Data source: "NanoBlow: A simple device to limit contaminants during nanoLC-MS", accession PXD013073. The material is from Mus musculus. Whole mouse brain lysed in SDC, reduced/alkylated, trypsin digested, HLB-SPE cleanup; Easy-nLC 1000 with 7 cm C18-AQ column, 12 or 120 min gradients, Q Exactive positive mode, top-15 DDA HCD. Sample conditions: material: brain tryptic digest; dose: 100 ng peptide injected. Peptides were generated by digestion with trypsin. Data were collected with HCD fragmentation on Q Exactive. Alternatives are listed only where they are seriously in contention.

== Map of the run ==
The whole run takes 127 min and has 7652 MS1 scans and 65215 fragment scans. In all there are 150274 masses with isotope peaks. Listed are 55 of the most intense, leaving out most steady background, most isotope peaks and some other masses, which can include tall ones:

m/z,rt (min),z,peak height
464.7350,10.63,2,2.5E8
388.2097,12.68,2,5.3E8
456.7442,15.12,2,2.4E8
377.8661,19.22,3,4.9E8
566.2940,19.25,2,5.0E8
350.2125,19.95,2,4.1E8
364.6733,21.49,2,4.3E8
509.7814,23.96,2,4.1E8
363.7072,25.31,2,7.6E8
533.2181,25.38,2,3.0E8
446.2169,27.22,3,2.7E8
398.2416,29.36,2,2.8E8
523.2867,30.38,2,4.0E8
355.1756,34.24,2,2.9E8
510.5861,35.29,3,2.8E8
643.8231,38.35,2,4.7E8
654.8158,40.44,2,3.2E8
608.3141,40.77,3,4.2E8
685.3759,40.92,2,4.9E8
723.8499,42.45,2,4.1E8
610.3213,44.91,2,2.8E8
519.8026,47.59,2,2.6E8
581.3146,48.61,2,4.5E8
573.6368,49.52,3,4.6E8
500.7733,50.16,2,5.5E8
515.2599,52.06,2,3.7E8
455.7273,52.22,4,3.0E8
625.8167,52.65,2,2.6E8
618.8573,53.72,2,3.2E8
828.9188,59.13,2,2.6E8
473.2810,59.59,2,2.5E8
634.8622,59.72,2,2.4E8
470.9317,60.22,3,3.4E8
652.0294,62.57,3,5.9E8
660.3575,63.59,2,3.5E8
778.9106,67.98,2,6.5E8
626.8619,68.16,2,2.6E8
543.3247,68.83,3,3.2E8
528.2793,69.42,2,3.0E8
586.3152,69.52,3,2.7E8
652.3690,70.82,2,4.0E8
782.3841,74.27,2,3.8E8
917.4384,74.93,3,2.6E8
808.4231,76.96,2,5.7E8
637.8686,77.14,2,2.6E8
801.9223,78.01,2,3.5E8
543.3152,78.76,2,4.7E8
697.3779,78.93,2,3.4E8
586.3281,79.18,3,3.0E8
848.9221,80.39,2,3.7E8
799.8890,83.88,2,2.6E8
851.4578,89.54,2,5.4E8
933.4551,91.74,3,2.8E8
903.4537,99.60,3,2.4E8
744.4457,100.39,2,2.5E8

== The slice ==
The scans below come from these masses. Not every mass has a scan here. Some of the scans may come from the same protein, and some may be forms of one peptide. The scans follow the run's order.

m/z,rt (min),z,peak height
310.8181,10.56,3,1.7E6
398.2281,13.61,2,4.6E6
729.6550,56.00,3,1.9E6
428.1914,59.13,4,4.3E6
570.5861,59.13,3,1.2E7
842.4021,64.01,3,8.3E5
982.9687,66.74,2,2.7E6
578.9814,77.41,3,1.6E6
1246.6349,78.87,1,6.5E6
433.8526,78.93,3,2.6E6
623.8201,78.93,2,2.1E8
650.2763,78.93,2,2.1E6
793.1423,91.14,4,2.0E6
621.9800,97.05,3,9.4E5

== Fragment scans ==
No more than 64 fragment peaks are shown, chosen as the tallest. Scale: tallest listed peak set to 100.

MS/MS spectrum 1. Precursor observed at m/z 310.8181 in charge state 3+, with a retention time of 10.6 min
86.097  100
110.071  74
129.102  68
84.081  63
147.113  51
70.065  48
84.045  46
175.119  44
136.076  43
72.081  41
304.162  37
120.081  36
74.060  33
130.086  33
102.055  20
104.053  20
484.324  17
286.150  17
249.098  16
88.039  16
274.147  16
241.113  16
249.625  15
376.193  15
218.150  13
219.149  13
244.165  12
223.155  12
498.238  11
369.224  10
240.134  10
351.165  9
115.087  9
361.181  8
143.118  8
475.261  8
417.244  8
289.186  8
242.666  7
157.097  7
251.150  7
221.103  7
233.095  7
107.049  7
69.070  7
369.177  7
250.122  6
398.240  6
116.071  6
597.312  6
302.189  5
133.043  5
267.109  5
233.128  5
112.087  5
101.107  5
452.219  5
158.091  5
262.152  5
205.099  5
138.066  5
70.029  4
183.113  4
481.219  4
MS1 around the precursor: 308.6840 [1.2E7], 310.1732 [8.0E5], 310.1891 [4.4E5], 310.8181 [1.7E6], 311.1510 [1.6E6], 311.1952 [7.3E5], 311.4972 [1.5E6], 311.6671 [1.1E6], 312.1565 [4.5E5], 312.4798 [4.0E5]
Peak annotations: 175.119 = y1 +R | 304.162 = y2 +E | 361.181 = y3 +G | 498.238 = y4 +H | 249.625 = y4++ | 597.312 = y5 +V | 158.091 = y1-NH3 | 286.150 = y2-H2O | 481.219 = y4-NH3 | 241.113 = y4-NH3++ | 74.060 = a1 | 72.081 = imm V | 84.045 = imm E-H2O | 102.055 = imm E | 104.053 = imm M | 110.071 = imm H | 112.087 = imm R-NH3
Assignment: TTMVHGER
Est. probability: 0.90
Runners-up: none
Source protein: Isoform 3 of Ankyrin-2 (Ank2, Q8C8R3-3) (or a close relative)

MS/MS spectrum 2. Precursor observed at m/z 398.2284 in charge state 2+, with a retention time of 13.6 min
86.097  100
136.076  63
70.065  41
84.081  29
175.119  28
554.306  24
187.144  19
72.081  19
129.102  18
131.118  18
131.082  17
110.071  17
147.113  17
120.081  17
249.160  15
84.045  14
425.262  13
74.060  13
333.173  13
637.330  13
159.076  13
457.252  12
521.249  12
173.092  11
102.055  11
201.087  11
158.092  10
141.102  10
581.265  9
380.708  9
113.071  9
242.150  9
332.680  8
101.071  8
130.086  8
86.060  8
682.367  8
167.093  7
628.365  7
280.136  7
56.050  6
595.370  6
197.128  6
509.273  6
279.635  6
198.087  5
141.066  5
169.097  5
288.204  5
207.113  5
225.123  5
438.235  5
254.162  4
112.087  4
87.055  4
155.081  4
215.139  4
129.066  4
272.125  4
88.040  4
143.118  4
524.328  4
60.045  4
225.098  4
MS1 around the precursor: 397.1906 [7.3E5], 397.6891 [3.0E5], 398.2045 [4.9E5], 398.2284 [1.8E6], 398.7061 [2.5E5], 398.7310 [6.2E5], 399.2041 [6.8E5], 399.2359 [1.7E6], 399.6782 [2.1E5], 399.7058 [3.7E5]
Peak annotations: 175.119 = y1 +R | 425.262 = y3 +LH | 524.328 = y4 +V | 595.370 = y5 +A | 201.087 = b2 +AE | 272.125 = b3 +A | 158.092 = y1-NH3 | 173.092 = a2 | 72.081 = imm V | 84.045 = imm E-H2O | 86.097 = imm L/I | 102.055 = imm E | 110.071 = imm H | 112.087 = imm R-NH3
Assignment: AEAVLHR
Est. probability: 0.90
Runners-up: none
Source protein: Ubiquitin-like modifier-activating enzyme 6 (Uba6, Q8C7R4)

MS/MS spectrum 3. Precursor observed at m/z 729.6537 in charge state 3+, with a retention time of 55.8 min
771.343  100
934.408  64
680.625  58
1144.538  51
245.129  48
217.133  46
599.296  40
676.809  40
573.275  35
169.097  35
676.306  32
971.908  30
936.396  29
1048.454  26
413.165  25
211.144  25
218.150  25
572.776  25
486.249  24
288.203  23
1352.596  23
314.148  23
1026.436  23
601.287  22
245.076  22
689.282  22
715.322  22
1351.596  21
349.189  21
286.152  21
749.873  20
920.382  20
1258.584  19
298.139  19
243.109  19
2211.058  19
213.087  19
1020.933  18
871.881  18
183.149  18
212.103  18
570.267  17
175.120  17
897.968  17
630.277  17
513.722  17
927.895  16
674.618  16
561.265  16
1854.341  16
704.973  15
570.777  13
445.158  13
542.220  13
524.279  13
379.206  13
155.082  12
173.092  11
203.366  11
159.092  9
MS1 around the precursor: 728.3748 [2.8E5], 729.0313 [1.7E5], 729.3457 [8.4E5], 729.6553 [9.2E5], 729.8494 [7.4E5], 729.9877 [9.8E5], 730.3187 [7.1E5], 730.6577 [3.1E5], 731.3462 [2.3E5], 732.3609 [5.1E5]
Peak annotations: 218.150 = y2 +AK | 349.189 = y3 +M | 486.249 = y4 +H | 601.287 = y5 +N[+0.9840] | 715.322 = y6 +N | 1026.436 = y9 +SSH | 513.722 = y9++ | 570.267 = y10++ +L | 1351.596 = y12 +PD | 676.306 = y12++ | 871.881 = y15++ +DEF | 936.396 = y16++ +E | 971.908 = y17++ +A | 245.129 = b2 +FP | 689.282 = b6 | 1020.933 = b18++ | 561.265 = y10-H2O++ | 927.895 = y16-NH3++ | 542.220 = b5-H2O | 217.133 = a2 | 298.139 = int PAE | 413.165 = int PAED | 445.158 = int AEDE | 676.809 = y12++ iso1 | 1352.596 = y12 iso1
Assignment: FPAEDEFPDLSSHNN[+0.9840]HMAK
Est. probability: 0.70
Runners-up: FPAEDEFPDLSSHN[+0.9840]NHMAK (0.25)
Source protein: Creatine kinase B-type (Ckb, Q04447)

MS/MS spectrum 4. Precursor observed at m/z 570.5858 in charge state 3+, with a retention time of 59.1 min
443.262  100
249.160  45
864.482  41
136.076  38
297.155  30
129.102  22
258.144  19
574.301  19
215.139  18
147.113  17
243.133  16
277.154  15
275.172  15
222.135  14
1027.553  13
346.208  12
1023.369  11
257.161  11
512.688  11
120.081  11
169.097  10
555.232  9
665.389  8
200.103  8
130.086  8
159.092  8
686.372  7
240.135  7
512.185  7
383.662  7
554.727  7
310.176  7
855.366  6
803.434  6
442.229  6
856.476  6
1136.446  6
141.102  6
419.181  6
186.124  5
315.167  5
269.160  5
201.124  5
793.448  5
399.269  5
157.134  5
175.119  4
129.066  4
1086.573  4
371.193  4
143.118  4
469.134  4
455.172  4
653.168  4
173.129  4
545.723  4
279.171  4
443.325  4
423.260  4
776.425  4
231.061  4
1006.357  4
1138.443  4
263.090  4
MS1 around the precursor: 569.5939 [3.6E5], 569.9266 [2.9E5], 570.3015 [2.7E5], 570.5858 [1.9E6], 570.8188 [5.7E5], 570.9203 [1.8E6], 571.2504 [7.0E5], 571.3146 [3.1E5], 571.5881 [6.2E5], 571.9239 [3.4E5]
Peak annotations: 147.113 = y1 +K | 275.172 = y2 +Q | 346.208 = y3 +A | 443.262 = y4 +P | 222.135 = y4++ | 574.301 = y5 +M | 243.133 = b2 +LE | 371.193 = b3 +Q | 1136.446 = b10 | 129.102 = y1-H2O | 130.086 = y1-NH3 | 257.161 = y2-H2O | 258.144 = y2-NH3 | 215.139 = a2 | 297.155 = int PAQ
Assignment: LEQGQAIDDLMPAQK + an iron(III) ion in place of three protons (+52.911 Da) (site open)
Est. probability: 0.90
Runners-up: none
Source protein: Creatine kinase B-type (Ckb, Q04447)

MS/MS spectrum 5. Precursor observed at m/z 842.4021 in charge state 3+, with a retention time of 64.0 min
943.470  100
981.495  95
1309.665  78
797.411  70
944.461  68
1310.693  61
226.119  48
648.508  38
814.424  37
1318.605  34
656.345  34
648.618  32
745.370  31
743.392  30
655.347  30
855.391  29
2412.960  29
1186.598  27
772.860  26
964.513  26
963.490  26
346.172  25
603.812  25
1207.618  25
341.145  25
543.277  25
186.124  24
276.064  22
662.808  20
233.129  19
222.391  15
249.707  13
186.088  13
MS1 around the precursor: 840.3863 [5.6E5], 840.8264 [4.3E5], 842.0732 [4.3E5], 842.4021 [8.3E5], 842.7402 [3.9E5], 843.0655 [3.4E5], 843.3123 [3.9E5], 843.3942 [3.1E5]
Peak annotations: 543.277 = y4 | 743.392 = y6 +TV | 814.424 = y7 +A | 943.470 = y8 +E | 797.411 = b7 | 981.495 = b9 +PS | 855.391 = y15-NH3++ | 963.490 = b9-H2O | 341.145 = int PQD
Assignment: LPTPQPYPSPQDC[+57.0215]VEATVC[+57.0215]HVK with an M+2 precursor
Est. probability: 0.60
Runners-up: LPTPQPYPSPQ[+0.9840]DC[+57.0215]VEATVC[+57.0215]HVK with an M+1 precursor (0.20); LPTPQ[+0.9840]PYPSPQDC[+57.0215]VEATVC[+57.0215]HVK with an M+1 precursor (0.10)
Source protein: Apoptosis-inducing factor 3 (Aifm3, Q3TY86)

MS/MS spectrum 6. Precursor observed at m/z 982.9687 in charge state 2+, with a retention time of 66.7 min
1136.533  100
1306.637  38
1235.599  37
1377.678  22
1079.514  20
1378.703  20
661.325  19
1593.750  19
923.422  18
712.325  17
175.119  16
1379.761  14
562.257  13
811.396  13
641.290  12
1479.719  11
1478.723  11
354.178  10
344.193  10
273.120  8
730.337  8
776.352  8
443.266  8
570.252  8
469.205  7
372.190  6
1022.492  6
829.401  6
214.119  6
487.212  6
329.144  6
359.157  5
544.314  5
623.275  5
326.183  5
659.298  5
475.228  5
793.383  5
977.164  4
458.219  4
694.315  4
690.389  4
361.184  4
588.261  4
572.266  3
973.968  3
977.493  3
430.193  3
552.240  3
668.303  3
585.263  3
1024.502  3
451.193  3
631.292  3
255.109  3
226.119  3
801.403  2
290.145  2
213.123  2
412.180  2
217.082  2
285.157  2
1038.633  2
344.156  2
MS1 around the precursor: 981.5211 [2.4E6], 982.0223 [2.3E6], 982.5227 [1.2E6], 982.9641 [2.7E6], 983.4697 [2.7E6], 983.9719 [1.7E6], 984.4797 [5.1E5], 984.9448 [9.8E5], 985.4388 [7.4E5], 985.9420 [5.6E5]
Peak annotations: 175.119 = y1 +R | 290.145 = y2 +D | 361.184 = y3 +A | 475.228 = y4 +N | 562.257 = y5 +S | 661.325 = y6 +V | 776.352 = y7 +D | 923.422 = y8 +F | 1022.492 = y9 +V | 1079.514 = y10 +G | 1136.533 = y11 +G | 1235.599 = y12 +V | 1306.637 = y13 +A | 1377.678 = y14 +A | 1478.723 = y15 +T | 1593.750 = y16 +D | 273.120 = b4 | 372.190 = b5 +V | 487.212 = b6 +D | 588.261 = b7 +T | 659.298 = b8 +A | 730.337 = b9 +A | 829.401 = b10 +V | 344.156 = y3-NH3 | 255.109 = b4-H2O | 354.178 = b5-H2O | 469.205 = b6-H2O | 570.252 = b7-H2O | 641.290 = b8-H2O | 712.325 = b9-H2O | 811.396 = b10-H2O | 1024.502 = b13-H2O | 344.193 = a5 | 973.968 = precursor-H2O++ | 214.119 = int GGV | 217.082 = int DT | 285.157 = int AVGG | 329.144 = int GGVD | 359.157 = int DTAA | 1479.719 = y15 iso1
Assignment: GTGGVDTAAVGGVFDVSNADR
Est. probability: 0.99
Runners-up: none
Source protein: Creatine kinase B-type (Ckb, Q04447)

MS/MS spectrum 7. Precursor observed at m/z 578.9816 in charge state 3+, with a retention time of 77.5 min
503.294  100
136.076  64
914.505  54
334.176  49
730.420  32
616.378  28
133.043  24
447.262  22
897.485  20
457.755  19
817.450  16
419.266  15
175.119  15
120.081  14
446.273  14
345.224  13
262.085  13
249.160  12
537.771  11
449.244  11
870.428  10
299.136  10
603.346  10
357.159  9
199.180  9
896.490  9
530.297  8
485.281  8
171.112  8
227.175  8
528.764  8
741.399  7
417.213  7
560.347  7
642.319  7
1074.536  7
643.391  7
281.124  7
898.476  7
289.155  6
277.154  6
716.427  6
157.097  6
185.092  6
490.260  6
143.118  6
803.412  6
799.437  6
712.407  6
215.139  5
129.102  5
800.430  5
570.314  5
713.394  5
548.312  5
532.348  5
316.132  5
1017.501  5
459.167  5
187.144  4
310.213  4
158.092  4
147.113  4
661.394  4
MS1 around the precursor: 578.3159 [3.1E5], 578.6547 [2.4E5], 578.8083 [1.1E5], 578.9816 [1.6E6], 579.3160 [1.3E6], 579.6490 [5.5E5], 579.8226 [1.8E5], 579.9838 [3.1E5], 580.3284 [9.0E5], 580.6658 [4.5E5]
Peak annotations: 175.119 = y1 +R | 345.224 = y3 +GL | 446.273 = y4 +T | 503.294 = y5 +G | 616.378 = y6 +L | 730.420 = y7 +N | 817.450 = y8 +S | 914.505 = y9 +P | 457.755 = y9++ | 1074.536 = y10 +C[+57.0215] | 537.771 = y10++ | 171.112 = b2 +LG | 334.176 = b3 +Y | 447.262 = b4 +I | 560.347 = b5 +L | 661.394 = b6 +T | 158.092 = y1-NH3 | 485.281 = y5-H2O | 712.407 = y7-H2O | 713.394 = y7-NH3 | 799.437 = y8-H2O | 800.430 = y8-NH3 | 896.490 = y9-H2O | 897.485 = y9-NH3 | 449.244 = y9-NH3++ | 528.764 = y10-H2O++ | 803.412 = b7-H2O | 143.118 = a2 | 419.266 = a4 | 532.348 = a5 | 157.097 = int PS-CO | 185.092 = int PS | 187.144 = int LT-CO | 199.180 = int IL-CO | 215.139 = int LT | 227.175 = int IL | 249.160 = int YI-CO | 262.085 = int TC[+57.0215] | 277.154 = int YI | 281.124 = int PSN-H2O | 299.136 = int PSN | 459.167 = int C[+57.0215]PSN | 133.043 = imm C(cam) | 136.076 = imm Y
Assignment: LGYILTC[+57.0215]PSNLGTGLR
Est. probability: 0.99
Runners-up: none
Source protein: Creatine kinase B-type (Ckb, Q04447) (or a close relative)

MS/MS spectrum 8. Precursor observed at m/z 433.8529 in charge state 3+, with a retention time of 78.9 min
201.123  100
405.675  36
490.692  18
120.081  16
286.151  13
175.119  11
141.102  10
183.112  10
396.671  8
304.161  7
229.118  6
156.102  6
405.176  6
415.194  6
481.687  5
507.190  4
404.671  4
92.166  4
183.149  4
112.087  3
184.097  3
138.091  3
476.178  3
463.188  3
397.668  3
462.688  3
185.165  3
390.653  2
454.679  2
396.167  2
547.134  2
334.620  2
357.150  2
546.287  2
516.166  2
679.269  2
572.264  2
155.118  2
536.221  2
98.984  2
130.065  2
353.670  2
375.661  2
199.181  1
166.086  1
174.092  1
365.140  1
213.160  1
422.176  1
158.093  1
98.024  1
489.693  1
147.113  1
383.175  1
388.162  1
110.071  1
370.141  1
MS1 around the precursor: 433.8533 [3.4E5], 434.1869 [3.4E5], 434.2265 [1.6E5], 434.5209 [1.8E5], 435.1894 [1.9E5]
Peak annotations: 175.119 = y1 +R | 304.161 = y2 +E | 546.287 = y4 +IE | 462.688 = y7++ +D[+52.9115]PI | 536.221 = y8++ +F | 229.118 = b2 +DL | 158.093 = y1-NH3 | 286.151 = y2-H2O | 415.194 = y3-H2O | 201.123 = a2 | 112.087 = imm R-NH3 | 120.081 = imm F | 463.188 = y7++ iso1
Assignment: DLFDPIIEER with an iron(III) ion in place of three protons (+52.911 Da); the site is not settled
Est. probability: 0.90
Runners-up: none
Source protein: Creatine kinase B-type (Ckb, Q04447)

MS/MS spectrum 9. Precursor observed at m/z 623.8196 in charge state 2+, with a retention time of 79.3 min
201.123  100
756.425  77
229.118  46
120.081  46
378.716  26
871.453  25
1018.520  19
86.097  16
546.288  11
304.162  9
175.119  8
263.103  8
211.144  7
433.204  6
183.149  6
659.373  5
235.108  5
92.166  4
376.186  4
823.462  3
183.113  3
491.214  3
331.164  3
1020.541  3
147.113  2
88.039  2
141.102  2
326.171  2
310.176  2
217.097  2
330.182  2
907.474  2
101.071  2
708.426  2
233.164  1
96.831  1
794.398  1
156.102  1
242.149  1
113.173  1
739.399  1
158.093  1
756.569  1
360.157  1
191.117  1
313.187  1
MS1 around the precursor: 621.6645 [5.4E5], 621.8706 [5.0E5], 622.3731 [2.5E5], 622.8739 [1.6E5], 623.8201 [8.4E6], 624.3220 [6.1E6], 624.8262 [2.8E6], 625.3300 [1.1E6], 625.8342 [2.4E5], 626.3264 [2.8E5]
Relative to scan 8, the neutral mass is about 52.91 Da lighter. Recurring here: scan 8's b2, y1, y2 and y4.
Peak annotations: 175.119 = y1 +R | 304.162 = y2 +E | 433.204 = y3 +E | 546.288 = y4 +I | 659.373 = y5 +I | 756.425 = y6 +P | 378.716 = y6++ | 871.453 = y7 +D | 1018.520 = y8 +F | 229.118 = b2 +DL | 376.186 = b3 +F | 491.214 = b4 +D | 158.093 = y1-NH3 | 739.399 = y6-NH3 | 88.039 = a1 | 201.123 = a2 | 183.149 = int PI-CO | 211.144 = int PI | 235.108 = int FD-CO | 263.103 = int FD | 326.171 = int DPI | 360.157 = int FDP | 86.097 = imm L/I | 120.081 = imm F
Assignment: DLFDPIIEER
Est. probability: 0.99
Runners-up: none
Source protein: Creatine kinase B-type (Ckb, Q04447)

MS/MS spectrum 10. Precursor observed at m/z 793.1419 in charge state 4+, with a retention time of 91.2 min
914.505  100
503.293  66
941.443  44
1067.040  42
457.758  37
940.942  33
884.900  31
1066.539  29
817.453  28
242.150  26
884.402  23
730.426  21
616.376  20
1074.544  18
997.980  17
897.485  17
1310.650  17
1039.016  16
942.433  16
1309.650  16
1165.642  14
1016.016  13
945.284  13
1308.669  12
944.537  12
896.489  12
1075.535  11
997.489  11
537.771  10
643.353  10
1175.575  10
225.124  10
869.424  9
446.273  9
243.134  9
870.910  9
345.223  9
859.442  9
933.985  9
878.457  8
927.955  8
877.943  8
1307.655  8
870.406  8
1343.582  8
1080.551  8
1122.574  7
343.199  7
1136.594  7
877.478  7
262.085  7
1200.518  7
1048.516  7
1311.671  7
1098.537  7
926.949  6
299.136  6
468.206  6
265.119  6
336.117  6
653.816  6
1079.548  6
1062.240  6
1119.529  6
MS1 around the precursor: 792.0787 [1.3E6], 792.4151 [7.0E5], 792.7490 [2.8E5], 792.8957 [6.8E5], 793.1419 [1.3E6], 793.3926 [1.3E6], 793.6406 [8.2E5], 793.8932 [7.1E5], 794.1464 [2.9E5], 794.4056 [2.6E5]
Peak annotations: 345.223 = y3 +GLR | 446.273 = y4 +T | 503.293 = y5 +G | 616.376 = y6 +L | 730.426 = y7 +N | 817.453 = y8 +S | 914.505 = y9 +P | 457.758 = y9++ | 1074.544 = y10 +C[+57.0215] | 537.771 = y10++ | 1175.575 = y11 +T | 1200.518 = b9 | 884.402 = b14++ | 940.942 = b15++ +I | 997.489 = b16++ +L | 896.489 = y9-H2O | 897.485 = y9-NH3 | 859.442 = y16-NH3++ | 1039.016 = b17-H2O++ | 262.085 = int TC[+57.0215] | 299.136 = int PSN | 884.900 = b14++ iso1 | 941.443 = b15++ iso1
Assignment: SKNYEFMWNPHLGYILTC[+57.0215]PSNLGTGLR with an M+1 precursor
Est. probability: 0.80
Runners-up: none
Source protein: Creatine kinase B-type (Ckb, Q04447), if the peptide is right

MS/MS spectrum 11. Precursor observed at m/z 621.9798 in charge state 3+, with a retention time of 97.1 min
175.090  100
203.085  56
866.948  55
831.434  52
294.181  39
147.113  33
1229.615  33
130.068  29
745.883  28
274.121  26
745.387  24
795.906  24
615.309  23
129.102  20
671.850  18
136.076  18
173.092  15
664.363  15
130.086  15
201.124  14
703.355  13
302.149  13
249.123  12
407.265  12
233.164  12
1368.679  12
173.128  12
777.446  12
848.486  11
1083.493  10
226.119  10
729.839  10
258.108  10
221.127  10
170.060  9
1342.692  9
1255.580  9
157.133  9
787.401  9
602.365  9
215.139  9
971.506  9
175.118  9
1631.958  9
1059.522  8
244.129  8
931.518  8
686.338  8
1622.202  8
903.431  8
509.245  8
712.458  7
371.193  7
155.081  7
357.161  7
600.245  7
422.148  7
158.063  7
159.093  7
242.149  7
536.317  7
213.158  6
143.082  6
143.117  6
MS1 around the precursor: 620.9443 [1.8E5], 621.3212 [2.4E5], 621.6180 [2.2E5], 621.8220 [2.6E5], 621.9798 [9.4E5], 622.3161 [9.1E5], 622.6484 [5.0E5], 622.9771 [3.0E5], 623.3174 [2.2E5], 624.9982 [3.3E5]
Peak annotations: -
Assignment: no confident match

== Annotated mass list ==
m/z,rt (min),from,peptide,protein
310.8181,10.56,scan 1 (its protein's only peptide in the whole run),TTMVHGER,Ank2 (or a close relative) (rests on one peptide)
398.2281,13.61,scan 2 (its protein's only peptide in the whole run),AEAVLHR,Uba6 (rests on one peptide)
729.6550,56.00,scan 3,FPAEDEFPDLSSHNN[+0.9840]HMAK (site uncertain),Ckb
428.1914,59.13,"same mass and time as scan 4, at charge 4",LEQGQAIDDLMPAQK with an iron(III) ion in place of three protons (+52.911 Da) (unlocalised),Ckb
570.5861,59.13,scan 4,LEQGQAIDDLMPAQK + an iron(III) ion in place of three protons (+52.911 Da) (site open),Ckb
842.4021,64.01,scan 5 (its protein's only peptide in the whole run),LPTPQPYPSPQDC[+57.0215]VEATVC[+57.0215]HVK with an M+2 precursor (uncertain),Aifm3 (rests on one peptide)
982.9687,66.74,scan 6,GTGGVDTAAVGGVFDVSNADR,Ckb
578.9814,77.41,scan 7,LGYILTC[+57.0215]PSNLGTGLR,Ckb (or a close relative)
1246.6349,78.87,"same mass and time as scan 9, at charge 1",DLFDPIIEER,Ckb
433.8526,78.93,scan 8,"DLFDPIIEER and an iron(III) ion in place of three protons (+52.911 Da), position not fixed by the fragments",Ckb
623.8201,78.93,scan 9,DLFDPIIEER,Ckb
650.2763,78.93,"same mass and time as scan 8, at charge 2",DLFDPIIEER with an iron(III) ion in place of three protons (+52.911 Da) (unlocalised),Ckb
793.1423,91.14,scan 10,SKNYEFMWNPHLGYILTC[+57.0215]PSNLGTGLR with an M+1 precursor (uncertain),"Ckb, if the peptide is right"
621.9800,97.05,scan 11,not assigned,-

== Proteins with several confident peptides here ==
- Scans 3, 4, 6, 7, 8 and 9: 5 peptides of Creatine kinase B-type (Ckb, Q04447). These scans cover residues 14-32, 87-96, 277-292, 321-341 and 367-381 of its 381 residues. 1 of the peptides could also come from a close relative. Scan 10 may belong here too.